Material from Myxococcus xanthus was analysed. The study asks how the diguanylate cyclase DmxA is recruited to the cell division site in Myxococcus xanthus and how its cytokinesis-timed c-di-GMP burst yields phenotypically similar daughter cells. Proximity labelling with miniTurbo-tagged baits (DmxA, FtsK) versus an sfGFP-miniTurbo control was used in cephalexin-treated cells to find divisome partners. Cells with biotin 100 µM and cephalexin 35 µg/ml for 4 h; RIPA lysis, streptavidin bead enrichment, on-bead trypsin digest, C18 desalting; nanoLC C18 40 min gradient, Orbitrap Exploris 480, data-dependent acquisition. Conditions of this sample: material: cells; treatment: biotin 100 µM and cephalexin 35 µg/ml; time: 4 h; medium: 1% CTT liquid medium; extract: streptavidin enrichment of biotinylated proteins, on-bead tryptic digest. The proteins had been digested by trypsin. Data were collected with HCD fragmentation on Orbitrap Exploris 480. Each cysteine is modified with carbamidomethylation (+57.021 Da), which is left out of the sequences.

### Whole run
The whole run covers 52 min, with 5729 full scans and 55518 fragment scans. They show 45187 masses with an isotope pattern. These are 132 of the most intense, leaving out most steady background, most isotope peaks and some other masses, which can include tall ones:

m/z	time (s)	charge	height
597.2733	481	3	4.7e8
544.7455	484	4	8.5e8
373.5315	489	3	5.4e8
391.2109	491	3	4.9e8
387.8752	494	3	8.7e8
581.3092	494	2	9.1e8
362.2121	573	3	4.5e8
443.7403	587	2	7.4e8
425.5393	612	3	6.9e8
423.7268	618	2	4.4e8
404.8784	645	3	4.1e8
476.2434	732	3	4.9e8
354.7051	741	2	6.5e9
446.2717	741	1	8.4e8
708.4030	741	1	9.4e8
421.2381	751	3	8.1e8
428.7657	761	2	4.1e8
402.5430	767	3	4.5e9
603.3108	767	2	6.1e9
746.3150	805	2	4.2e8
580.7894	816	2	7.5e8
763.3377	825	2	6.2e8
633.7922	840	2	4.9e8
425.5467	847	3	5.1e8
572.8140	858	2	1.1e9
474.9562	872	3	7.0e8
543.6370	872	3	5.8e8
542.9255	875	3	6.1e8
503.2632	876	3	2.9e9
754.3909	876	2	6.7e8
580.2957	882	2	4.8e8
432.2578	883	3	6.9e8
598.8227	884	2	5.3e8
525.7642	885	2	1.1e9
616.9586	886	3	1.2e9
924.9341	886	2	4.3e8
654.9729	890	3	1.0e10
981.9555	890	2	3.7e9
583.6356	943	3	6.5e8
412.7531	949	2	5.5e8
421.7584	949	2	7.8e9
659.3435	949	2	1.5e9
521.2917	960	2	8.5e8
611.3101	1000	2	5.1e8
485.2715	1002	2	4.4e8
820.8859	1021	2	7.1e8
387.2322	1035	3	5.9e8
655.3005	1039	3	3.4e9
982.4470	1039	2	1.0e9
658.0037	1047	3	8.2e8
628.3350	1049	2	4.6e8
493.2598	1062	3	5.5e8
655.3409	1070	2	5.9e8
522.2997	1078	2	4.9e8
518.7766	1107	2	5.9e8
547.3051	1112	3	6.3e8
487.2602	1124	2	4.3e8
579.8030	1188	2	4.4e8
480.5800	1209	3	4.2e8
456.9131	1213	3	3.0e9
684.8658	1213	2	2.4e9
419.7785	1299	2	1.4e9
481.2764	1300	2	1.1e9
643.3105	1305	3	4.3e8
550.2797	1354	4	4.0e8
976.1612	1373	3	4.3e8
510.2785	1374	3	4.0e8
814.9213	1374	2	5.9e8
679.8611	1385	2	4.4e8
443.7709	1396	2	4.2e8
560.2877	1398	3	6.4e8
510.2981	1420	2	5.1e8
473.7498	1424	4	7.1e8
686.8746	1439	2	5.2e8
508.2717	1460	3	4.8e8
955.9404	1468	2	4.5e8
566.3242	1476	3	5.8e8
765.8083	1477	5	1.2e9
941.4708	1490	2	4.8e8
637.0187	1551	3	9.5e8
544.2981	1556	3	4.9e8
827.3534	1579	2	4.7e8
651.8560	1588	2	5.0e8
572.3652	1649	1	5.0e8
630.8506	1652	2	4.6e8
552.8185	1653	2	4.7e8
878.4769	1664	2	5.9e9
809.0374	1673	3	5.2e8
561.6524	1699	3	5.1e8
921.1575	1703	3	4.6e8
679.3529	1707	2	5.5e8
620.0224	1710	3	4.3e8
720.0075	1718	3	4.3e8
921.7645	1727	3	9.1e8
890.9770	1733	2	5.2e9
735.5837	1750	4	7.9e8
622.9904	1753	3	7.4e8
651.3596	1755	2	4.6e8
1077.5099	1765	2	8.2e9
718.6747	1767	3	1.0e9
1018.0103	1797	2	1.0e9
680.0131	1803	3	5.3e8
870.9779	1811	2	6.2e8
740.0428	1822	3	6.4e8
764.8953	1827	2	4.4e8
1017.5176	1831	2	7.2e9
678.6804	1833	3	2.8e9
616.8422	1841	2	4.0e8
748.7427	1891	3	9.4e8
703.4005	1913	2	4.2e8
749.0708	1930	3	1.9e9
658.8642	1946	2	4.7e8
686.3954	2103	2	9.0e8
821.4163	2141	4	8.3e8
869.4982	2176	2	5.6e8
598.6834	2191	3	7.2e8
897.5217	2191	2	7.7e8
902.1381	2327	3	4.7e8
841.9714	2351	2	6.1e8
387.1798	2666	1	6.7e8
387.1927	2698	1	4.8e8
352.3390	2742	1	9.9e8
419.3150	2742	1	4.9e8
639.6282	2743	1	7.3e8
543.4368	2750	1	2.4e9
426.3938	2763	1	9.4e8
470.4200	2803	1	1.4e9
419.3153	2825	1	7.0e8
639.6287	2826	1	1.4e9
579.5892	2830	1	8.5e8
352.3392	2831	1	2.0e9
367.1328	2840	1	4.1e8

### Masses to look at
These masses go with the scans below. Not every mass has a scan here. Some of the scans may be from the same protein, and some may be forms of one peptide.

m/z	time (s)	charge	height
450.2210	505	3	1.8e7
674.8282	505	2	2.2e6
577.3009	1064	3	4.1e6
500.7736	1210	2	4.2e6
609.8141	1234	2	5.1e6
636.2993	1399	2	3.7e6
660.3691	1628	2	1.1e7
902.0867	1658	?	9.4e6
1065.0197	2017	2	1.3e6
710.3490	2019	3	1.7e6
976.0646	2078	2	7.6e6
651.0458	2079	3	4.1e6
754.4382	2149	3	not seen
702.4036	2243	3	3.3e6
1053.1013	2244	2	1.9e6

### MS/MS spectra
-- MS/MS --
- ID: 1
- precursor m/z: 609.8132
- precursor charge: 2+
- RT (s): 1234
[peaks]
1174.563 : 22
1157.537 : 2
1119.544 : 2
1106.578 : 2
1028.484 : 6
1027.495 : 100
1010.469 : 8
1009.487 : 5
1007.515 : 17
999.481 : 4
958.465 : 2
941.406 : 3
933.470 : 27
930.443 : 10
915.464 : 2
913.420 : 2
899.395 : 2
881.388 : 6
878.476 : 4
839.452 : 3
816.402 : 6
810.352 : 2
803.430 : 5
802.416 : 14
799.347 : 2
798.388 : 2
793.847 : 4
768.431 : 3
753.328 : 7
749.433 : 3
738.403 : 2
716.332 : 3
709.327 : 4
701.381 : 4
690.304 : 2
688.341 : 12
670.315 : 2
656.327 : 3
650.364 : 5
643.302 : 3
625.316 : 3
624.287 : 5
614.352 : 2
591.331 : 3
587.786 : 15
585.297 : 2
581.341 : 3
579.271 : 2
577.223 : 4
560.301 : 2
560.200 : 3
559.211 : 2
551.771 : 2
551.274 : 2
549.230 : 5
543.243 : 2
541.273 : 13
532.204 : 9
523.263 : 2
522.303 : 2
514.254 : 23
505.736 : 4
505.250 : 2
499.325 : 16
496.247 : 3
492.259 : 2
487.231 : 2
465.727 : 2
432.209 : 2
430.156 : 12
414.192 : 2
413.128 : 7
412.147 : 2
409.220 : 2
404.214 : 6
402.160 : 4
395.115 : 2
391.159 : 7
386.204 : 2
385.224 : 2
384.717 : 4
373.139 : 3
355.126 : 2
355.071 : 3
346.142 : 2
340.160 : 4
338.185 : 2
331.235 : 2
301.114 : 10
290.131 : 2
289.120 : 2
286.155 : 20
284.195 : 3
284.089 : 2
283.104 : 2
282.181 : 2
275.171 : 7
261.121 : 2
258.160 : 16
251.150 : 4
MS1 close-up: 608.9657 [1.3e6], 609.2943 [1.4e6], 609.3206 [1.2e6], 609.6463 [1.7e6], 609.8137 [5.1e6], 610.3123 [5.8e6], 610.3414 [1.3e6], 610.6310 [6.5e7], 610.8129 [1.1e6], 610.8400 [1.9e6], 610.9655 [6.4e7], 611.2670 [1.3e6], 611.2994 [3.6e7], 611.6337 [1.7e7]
Fragment matches: 258.160 -> a2, 286.155 -> b2, 331.235 -> y3, 499.325 -> y5, 551.274 -> y10-H2O++, 551.771 -> y10-NH3++, 614.352 -> y6, 701.381 -> y7, 799.347 -> b7-H2O, 802.416 -> y8, 915.464 -> y9-H2O, 933.470 -> y9, 1119.544 -> y10
Peptide call: VWMTSDPALAK - near certain
Likely interfering peptide: LIGENEFPNQFHEGAK, charge 3, m/z 610.63; its peaks: 275.171 -> y3, 284.195 -> b3, 404.214 -> y4, 541.273 -> y5, 656.327 -> b6, 688.341 -> y6, 816.402 -> y7, 930.443 -> y8, 1027.495 -> y9, 1174.563 -> y10

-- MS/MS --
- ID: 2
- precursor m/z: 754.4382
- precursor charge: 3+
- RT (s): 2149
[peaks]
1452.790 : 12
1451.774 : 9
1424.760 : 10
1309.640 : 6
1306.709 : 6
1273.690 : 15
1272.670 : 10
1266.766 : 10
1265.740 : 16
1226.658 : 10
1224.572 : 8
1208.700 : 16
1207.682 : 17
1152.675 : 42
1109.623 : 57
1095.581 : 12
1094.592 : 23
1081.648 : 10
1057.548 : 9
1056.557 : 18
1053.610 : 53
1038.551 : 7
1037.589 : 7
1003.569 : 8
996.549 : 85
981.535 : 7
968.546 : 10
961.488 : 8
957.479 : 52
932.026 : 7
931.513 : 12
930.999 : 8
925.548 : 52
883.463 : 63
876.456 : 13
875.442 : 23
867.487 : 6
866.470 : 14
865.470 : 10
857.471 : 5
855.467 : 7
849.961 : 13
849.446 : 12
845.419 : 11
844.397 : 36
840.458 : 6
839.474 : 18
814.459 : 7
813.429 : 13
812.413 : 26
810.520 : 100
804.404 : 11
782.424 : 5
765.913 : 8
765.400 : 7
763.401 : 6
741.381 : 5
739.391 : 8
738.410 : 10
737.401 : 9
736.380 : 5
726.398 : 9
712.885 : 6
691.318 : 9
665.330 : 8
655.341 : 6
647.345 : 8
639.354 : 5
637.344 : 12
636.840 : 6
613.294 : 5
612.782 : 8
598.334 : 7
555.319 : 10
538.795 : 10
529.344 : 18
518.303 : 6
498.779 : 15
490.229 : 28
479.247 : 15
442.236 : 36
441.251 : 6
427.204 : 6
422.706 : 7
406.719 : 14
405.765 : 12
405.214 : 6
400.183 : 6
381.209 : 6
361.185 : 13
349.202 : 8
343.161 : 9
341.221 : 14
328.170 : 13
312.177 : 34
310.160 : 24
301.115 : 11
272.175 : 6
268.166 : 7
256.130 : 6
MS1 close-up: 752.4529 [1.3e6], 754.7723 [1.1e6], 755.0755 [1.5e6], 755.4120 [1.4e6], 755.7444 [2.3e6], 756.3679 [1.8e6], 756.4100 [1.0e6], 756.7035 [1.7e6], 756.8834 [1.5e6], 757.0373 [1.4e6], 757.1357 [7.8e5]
Fragment matches: 341.221 -> internal IVQ, 343.161 -> internal VQD, 349.202 -> b7++, 405.765 -> y8++, 406.719 -> b8++, 442.236 -> b9++, 498.779 -> b10++, 518.303 -> y10-H2O++, 529.344 -> y5, 555.319 -> b11++, 598.334 -> b6, 726.398 -> b14++, 765.913 -> b15-H2O++, 810.520 -> y8, 812.413 -> b8, 855.467 -> a9, 865.470 -> b9-H2O, 883.463 -> b9, 925.548 -> y9, 996.549 -> b10, 1053.610 -> y10, 1109.623 -> b11, 1152.675 -> y11, 1208.700 -> b12, 1265.740 -> y12, 1451.774 -> b14
Peptide call: RIAEAGVDALIVQDPAIALVAR - very likely

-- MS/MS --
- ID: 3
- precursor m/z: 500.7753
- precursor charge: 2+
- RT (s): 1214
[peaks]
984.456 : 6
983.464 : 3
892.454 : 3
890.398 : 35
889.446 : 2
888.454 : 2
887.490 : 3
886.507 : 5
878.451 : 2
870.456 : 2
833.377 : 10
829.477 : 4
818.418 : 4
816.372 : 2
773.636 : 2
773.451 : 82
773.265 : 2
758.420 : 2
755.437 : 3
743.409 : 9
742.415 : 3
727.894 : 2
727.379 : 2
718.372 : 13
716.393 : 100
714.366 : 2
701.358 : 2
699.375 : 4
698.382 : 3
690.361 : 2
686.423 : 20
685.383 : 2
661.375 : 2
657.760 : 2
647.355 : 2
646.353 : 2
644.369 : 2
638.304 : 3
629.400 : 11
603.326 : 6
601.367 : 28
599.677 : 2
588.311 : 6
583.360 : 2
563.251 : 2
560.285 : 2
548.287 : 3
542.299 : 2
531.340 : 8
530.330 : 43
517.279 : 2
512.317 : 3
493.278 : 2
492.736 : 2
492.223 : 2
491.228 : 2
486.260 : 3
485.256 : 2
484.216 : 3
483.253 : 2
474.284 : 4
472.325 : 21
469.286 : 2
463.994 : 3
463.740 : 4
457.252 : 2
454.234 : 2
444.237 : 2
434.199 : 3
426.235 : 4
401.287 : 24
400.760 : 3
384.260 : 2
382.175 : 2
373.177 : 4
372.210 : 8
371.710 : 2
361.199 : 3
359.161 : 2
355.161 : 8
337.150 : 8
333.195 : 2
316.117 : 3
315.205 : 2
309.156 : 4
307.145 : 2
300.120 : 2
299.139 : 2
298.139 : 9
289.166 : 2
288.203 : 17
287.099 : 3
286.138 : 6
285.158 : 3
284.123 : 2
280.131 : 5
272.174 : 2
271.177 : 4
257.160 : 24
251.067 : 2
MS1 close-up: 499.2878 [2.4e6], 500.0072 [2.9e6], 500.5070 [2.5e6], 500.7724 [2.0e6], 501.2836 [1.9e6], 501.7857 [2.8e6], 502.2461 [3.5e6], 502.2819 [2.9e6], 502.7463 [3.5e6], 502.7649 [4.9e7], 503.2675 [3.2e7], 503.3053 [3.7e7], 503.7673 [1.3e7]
Fragment matches: 257.160 -> a4, 271.177 -> y2-NH3, 285.158 -> b4, 286.138 -> internal GLD, 288.203 -> y2, 316.117 -> internal DEA, 382.175 -> b5-H2O, 384.260 -> y3-NH3, 401.287 -> y3, 472.325 -> y4, 583.360 -> y5-H2O, 601.367 -> y5, 698.382 -> y6-H2O, 716.393 -> y6, 829.477 -> y7, 886.507 -> y8
Peptide call: GGGLDEALLR - toss-up; GGGIDEALLR - toss-up

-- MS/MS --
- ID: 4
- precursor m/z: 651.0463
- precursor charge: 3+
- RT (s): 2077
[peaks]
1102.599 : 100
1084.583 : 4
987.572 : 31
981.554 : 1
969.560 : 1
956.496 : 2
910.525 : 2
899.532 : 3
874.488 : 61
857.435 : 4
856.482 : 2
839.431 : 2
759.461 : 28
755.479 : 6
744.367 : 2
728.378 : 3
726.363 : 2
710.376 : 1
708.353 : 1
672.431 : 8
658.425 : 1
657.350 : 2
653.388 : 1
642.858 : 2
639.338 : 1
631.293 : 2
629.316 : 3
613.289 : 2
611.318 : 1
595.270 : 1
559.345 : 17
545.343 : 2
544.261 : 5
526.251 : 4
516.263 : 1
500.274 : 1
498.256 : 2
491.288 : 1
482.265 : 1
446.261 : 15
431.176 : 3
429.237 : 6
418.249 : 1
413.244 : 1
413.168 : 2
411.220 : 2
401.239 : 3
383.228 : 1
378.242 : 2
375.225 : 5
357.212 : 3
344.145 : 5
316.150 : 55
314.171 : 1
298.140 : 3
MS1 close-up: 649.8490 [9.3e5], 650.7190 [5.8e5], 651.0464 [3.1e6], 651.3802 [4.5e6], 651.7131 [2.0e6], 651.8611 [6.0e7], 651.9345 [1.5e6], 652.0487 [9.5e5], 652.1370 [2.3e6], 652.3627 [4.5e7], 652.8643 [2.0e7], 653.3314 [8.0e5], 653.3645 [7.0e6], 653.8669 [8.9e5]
Fragment matches: 378.242 -> y7++, 413.244 -> y8-NH3++, 545.343 -> y5, 653.388 -> b6, 658.425 -> y6, 755.479 -> y7, 899.532 -> y9, 910.525 -> b9, 981.554 -> b10
Peptide call: VPLELTVTGAAGSPLTVLGR - very likely
Likely interfering peptide: SLDLDSIIAEVK, charge 2, m/z 651.86; its peaks: 316.150 -> b3, 375.225 -> y3, 429.237 -> b4, 446.261 -> y4, 544.261 -> b5, 559.345 -> y5, 631.293 -> b6, 672.431 -> y6, 759.461 -> y7, 874.488 -> y8, 987.572 -> y9, 1102.599 -> y10

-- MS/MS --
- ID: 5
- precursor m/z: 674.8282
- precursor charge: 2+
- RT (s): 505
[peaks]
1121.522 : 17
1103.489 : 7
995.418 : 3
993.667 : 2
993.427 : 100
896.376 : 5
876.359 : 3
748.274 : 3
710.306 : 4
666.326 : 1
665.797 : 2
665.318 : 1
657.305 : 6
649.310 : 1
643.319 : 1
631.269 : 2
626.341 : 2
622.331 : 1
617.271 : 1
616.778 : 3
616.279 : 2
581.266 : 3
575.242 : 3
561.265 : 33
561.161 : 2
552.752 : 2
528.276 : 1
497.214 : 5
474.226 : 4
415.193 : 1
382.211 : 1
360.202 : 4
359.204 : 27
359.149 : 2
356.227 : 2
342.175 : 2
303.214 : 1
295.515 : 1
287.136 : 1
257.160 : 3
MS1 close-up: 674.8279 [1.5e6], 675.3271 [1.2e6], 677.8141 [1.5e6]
Fragment matches: 257.160 -> internal QK, 356.227 -> b3, 497.214 -> y9++, 552.752 -> y10-NH3++, 561.265 -> y10++, 581.266 -> y5, 616.279 -> y11-H2O++, 616.778 -> y11-NH3++, 622.331 -> b6-NH3, 666.326 -> precursor-NH3++, 710.306 -> y6, 896.376 -> y8, 993.427 -> y9, 1103.489 -> b10, 1121.522 -> y10
Peptide call: VQKPGEEGYDAR - near certain

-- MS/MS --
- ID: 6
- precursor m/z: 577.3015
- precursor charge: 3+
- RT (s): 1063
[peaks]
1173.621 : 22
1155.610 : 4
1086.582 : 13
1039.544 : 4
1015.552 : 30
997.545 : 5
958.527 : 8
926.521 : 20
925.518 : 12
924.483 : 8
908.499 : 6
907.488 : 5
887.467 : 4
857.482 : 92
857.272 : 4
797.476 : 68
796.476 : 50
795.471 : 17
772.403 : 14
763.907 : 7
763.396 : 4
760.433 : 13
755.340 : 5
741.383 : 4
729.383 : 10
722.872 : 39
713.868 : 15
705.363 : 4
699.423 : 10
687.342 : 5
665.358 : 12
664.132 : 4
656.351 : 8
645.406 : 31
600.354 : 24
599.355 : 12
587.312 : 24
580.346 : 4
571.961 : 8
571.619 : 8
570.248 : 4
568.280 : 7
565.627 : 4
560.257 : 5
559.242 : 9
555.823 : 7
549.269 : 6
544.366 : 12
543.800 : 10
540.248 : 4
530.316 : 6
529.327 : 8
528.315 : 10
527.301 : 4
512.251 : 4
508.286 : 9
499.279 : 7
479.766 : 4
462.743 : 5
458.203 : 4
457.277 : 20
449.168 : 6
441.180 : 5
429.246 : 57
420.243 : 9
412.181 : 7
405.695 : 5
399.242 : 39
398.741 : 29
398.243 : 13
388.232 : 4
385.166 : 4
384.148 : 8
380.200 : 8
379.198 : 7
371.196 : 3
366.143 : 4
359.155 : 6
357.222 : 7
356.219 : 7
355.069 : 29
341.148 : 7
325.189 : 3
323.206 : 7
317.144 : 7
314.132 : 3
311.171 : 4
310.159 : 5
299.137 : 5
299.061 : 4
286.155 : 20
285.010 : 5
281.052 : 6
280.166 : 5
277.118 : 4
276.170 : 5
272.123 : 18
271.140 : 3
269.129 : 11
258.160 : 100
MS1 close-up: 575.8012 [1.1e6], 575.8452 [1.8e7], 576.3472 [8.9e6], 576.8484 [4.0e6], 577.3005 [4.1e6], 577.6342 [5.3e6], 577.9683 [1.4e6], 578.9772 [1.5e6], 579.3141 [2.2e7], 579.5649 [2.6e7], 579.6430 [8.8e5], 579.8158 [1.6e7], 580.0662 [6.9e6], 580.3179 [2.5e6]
Fragment matches: 258.160 -> a2, 272.123 -> internal VDG, 286.155 -> b2, 314.132 -> internal TPD, 317.144 -> internal SAGT, 323.206 -> y6++, 359.155 -> internal DGVS, 420.243 -> y8-H2O++, 429.246 -> y8++, 458.203 -> b4, 479.766 -> y9++, 499.279 -> y10-H2O++, 508.286 -> y10++, 543.800 -> y11++, 544.366 -> y5, 571.619 -> precursor-NH3+++, 587.312 -> y12++, 645.406 -> y6, 656.351 -> y14-H2O++, 665.358 -> y14++, 713.868 -> y15-H2O++, 722.872 -> y15++, 760.433 -> y7, 763.396 -> y16-H2O++, 763.907 -> y16-NH3++, 772.403 -> y16++, 857.482 -> y8, 958.527 -> y9, 997.545 -> y10-H2O, 1015.552 -> y10, 1086.582 -> y11, 1155.610 -> y12-H2O, 1173.621 -> y12
Peptide call: WVDGVSAGTPDTGALRK - near certain
Likely interfering peptide: LLEPVAAPAAAK, charge 2, m/z 575.84; its peaks: 356.219 -> b3, 457.277 -> y5, 528.315 -> y6, 599.355 -> y7, 795.471 -> y9

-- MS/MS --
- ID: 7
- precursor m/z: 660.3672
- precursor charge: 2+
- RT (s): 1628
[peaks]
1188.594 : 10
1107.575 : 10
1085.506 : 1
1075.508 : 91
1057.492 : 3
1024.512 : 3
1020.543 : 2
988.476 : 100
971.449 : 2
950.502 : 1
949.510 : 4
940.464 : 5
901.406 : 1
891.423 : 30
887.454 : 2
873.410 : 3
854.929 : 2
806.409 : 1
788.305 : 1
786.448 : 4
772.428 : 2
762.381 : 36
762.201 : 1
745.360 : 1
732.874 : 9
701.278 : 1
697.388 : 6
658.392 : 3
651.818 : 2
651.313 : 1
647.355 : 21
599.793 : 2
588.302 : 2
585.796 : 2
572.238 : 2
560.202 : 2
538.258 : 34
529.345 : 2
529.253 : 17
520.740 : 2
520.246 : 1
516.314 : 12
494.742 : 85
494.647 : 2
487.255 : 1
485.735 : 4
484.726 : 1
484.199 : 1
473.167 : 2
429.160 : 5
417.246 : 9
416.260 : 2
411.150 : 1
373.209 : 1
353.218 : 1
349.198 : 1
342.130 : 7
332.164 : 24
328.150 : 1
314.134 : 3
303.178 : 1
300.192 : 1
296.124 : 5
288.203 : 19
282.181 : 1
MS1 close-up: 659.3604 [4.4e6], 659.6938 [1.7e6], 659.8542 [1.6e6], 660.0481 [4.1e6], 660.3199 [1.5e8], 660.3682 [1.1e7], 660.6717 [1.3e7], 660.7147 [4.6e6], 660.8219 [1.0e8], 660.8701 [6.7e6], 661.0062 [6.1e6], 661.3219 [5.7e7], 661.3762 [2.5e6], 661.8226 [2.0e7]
Fragment matches: 282.181 -> b3-H2O, 300.192 -> b3, 303.178 -> y3, 353.218 -> b4-H2O, 416.260 -> y4, 529.345 -> y5, 658.392 -> y6, 786.448 -> y7, 887.454 -> b8-NH3, 949.510 -> y8, 1020.543 -> y9, 1107.575 -> y10
Peptide call: VLSAYQELLAGR - very likely
Likely interfering peptide: MLSPEDMVELR, charge 2, m/z 660.32; its peaks: 288.203 -> y2, 332.164 -> b3, 417.246 -> y3, 516.314 -> y4, 647.355 -> y5, 762.381 -> y6, 891.423 -> y7, 988.476 -> y8, 1075.508 -> y9, 1188.594 -> y10

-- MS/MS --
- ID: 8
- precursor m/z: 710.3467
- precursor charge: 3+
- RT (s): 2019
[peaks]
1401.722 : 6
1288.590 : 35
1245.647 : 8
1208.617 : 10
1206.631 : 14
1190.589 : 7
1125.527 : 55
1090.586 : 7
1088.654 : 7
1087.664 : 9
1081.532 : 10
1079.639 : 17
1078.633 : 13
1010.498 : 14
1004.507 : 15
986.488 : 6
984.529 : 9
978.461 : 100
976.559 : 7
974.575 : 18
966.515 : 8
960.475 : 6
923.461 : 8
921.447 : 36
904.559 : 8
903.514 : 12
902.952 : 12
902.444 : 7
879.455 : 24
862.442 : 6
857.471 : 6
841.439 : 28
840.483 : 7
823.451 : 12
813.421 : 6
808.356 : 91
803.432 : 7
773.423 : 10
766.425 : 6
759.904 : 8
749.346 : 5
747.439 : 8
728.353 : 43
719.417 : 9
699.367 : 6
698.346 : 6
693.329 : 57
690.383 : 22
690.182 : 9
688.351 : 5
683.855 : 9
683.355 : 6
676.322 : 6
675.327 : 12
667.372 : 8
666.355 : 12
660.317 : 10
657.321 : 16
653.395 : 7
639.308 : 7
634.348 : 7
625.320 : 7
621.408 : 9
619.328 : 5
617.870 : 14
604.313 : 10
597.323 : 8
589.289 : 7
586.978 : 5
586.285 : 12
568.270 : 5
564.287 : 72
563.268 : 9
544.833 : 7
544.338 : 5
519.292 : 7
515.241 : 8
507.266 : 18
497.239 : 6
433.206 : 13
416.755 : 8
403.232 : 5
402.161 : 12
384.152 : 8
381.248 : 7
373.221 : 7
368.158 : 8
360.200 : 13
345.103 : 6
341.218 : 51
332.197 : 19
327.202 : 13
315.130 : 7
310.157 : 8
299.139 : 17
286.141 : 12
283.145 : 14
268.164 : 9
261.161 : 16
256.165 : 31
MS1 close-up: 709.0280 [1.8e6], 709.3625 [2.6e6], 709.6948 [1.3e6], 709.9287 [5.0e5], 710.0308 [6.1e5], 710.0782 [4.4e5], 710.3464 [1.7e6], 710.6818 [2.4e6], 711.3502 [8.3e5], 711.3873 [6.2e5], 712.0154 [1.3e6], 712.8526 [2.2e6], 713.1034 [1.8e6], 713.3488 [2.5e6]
Fragment matches: 256.165 -> b3, 286.141 -> internal GLD, 315.130 -> internal GADA, 327.202 -> b4, 360.200 -> y3, 368.158 -> internal YFG, 433.206 -> internal FGLD, 507.266 -> y4, 563.268 -> y10++, 564.287 -> y5, 639.308 -> b8-H2O, 657.321 -> b8, 693.329 -> y6, 728.353 -> b9, 808.356 -> y7, 841.439 -> b10, 921.447 -> y8, 978.461 -> y9, 986.488 -> b11-H2O, 1004.507 -> b11, 1125.527 -> y10, 1190.589 -> b13-H2O, 1288.590 -> y11
Peptide call: AALASGADAIYFGLDEGFNAR - near certain

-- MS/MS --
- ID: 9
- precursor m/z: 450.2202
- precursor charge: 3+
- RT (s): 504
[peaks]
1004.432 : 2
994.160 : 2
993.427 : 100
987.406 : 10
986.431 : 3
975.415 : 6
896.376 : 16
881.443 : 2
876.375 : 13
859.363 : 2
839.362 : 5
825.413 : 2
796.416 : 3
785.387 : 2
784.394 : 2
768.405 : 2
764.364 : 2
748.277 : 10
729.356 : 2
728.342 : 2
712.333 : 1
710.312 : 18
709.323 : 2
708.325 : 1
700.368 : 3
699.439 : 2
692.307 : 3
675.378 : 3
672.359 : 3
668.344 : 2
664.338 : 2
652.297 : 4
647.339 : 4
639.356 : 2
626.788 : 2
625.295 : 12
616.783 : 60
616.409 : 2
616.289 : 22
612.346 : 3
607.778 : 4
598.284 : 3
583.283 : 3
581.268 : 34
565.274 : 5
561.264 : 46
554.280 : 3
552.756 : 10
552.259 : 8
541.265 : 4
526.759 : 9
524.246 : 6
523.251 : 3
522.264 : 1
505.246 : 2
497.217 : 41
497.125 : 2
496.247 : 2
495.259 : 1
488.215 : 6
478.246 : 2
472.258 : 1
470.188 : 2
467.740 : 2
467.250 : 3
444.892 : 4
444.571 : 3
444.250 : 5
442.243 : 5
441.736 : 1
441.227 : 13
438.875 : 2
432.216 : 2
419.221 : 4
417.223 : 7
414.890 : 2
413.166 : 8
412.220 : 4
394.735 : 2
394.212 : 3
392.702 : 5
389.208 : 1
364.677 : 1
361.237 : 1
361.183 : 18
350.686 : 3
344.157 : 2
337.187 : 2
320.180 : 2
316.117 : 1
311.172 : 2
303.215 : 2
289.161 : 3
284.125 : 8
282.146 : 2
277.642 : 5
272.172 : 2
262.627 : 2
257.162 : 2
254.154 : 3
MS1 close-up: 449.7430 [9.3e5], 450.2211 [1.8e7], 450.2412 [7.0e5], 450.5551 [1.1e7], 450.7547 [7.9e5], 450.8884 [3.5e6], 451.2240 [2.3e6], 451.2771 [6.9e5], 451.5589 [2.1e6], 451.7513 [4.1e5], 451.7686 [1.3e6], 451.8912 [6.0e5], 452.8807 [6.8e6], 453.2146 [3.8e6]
The same neutral mass as scan 5, in a different charge state and at about the same time. Recurring here: that scan's y5, y6, y8, y9, y9++ and y10++.
Fragment matches: 257.162 -> internal QK, 262.627 -> y4++, 284.125 -> internal PGE, 311.172 -> b6-H2O++, 320.180 -> b6++, 344.157 -> y3-NH3, 361.183 -> y3, 412.220 -> internal KPGE, 413.166 -> internal PGEE, 470.188 -> internal PGEEG, 488.215 -> y9-H2O++, 497.217 -> y9++, 524.246 -> y4, 552.259 -> b10++, 552.756 -> y10-NH3++, 561.264 -> y10++, 581.268 -> y5, 616.289 -> y11-H2O++, 616.783 -> y11-NH3++, 625.295 -> y11++, 692.307 -> y6-H2O, 710.312 -> y6, 825.413 -> b8, 839.362 -> y7, 896.376 -> y8, 975.415 -> y9-H2O, 993.427 -> y9
Peptide call: VQKPGEEGYDAR - near certain

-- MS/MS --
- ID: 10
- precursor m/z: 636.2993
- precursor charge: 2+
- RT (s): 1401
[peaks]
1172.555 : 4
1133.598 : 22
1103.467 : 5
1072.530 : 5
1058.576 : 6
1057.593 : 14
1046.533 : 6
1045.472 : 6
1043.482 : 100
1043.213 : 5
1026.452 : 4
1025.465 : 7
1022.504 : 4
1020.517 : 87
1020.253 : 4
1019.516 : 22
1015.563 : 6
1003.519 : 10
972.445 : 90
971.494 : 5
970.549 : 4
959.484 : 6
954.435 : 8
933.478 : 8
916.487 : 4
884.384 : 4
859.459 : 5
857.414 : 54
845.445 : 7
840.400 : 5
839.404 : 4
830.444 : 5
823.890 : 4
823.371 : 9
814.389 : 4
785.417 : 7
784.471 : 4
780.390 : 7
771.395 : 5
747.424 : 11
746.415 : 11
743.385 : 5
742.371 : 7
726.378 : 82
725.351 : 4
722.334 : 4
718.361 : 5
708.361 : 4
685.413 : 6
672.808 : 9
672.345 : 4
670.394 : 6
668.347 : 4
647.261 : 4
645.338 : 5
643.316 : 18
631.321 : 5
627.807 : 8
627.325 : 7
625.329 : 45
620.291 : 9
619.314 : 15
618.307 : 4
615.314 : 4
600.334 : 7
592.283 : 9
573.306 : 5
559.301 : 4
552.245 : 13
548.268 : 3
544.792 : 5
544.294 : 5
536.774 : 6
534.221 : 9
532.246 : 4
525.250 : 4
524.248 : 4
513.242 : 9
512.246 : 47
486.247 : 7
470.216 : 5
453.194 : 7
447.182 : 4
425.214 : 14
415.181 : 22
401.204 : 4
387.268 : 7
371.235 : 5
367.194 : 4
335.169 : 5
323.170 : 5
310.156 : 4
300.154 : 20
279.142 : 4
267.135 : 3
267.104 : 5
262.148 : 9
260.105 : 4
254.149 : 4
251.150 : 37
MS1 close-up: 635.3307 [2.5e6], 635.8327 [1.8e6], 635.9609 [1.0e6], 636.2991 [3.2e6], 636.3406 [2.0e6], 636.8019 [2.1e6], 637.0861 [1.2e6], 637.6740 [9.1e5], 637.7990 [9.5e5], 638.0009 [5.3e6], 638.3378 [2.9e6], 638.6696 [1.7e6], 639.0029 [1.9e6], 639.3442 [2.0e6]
Fragment matches: 262.148 -> y2, 300.154 -> b3, 415.181 -> b4, 425.214 -> y3, 512.246 -> y4, 513.242 -> y9-H2O++, 625.329 -> y5, 647.261 -> b6, 708.361 -> y6-H2O, 726.378 -> y6, 839.404 -> y7-H2O, 840.400 -> y7-NH3, 857.414 -> y7, 954.435 -> y8-H2O, 972.445 -> y8, 1025.465 -> y9-H2O, 1026.452 -> y9-NH3, 1043.482 -> y9
Peptide call: DLADMTLSYSR - near certain
Likely interfering peptide: HISGEPFDVLR, charge 2, m/z 635.33; its peaks: 251.150 -> b2, 387.268 -> y3, 524.248 -> b5, 746.415 -> y6, 1019.516 -> y9

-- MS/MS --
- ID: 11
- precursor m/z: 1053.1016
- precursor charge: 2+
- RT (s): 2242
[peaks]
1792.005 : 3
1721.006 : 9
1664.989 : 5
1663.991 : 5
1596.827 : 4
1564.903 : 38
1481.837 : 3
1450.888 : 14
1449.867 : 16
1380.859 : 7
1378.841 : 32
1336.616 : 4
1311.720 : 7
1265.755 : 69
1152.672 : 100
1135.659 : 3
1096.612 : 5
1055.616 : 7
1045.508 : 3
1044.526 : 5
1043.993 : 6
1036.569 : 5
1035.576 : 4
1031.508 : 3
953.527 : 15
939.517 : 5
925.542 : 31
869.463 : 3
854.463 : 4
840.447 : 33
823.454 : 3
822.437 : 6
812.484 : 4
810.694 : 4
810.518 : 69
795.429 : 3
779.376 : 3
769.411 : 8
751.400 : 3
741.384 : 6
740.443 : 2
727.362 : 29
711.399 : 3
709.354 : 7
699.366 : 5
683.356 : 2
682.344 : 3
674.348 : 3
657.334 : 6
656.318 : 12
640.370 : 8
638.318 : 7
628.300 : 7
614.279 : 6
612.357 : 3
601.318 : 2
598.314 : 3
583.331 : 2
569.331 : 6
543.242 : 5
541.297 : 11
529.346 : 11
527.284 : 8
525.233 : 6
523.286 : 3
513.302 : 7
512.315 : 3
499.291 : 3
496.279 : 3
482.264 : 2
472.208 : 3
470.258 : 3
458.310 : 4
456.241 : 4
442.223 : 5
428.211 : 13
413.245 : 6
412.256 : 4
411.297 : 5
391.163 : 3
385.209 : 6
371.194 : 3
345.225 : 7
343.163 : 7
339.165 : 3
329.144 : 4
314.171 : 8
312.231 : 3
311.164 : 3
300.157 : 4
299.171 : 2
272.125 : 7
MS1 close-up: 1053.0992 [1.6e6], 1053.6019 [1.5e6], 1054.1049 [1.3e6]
Relative to scan 2, this peptide measures about 156.10 Da lighter. Recurring here: scan 2's y5, y8, y9, y11 and y12. Shifted by that mass: that scan's b6 to 442.223 (b5 here), b8 to 656.318 (b7 here), b9 to 727.362 (b8 here), b10 to 840.447 (b9 here), b11 to 953.527 (b10 here).
Fragment matches: 272.125 -> internal AEA, 300.157 -> internal DAL, 314.171 -> b3, 329.144 -> internal AEAG, 343.163 -> internal VQD, 345.225 -> y3, 385.209 -> b4, 442.223 -> b5, 456.241 -> internal IVQD, 458.310 -> y4, 512.315 -> y5-NH3, 513.302 -> a6, 523.286 -> b6-H2O, 529.346 -> y5, 541.297 -> b6, 638.318 -> b7-H2O, 656.318 -> b7, 699.366 -> a8, 709.354 -> b8-H2O, 727.362 -> b8, 810.518 -> y8, 822.437 -> b9-H2O, 840.447 -> b9, 925.542 -> y9, 953.527 -> b10, 1035.576 -> y10-H2O, 1036.569 -> y10-NH3, 1135.659 -> y11-NH3, 1152.672 -> y11, 1265.755 -> y12, 1378.841 -> y13, 1449.867 -> y14, 1564.903 -> y15, 1663.991 -> y16, 1664.989 -> y16 isotope, 1721.006 -> y17, 1792.005 -> y18
Peptide call: IAEAGVDALIVQDPAIALVAR - near certain

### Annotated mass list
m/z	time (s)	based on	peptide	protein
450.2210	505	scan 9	VQKPGEEGYDAR	Peptidase, U32 family (Q1D047)
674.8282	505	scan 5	VQKPGEEGYDAR	Peptidase, U32 family (Q1D047)
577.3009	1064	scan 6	WVDGVSAGTPDTGALRK	Peptidase, U32 family (Q1D047)
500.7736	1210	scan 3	GGGLDEALLR (I or L uncertain)	Peptidase, U32 family (Q1D047)
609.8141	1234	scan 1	VWMTSDPALAK	Peptidase, U32 family (Q1D047)
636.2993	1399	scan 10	DLADMTLSYSR	Peptidase, U32 family (Q1D047)
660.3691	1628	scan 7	VLSAYQELLAGR	Peptidase, U32 family (Q1D047)
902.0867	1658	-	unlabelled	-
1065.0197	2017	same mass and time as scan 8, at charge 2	AALASGADAIYFGLDEGFNAR	Peptidase, U32 family (Q1D047)
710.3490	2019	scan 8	AALASGADAIYFGLDEGFNAR	Peptidase, U32 family (Q1D047)
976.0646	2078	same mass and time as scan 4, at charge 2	VPLELTVTGAAGSPLTVLGR	Peptidase, U32 family (Q1D047)
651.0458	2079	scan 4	VPLELTVTGAAGSPLTVLGR	Peptidase, U32 family (Q1D047)
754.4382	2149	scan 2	RIAEAGVDALIVQDPAIALVAR	Peptidase, U32 family (Q1D047)
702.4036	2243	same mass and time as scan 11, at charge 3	IAEAGVDALIVQDPAIALVAR	Peptidase, U32 family (Q1D047)
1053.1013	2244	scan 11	IAEAGVDALIVQDPAIALVAR	Peptidase, U32 family (Q1D047)

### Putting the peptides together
- Scans 1, 2, 3, 4, 5, 6, 7, 8, 9, 10 and 11: 10 peptides of Peptidase, U32 family (MXAN_5839, Q1D047). These scans cover residues 20-40, 87-108, 265-292, 431-441, 456-475, 495-504, 640-651 and 833-844 of its 878 residues.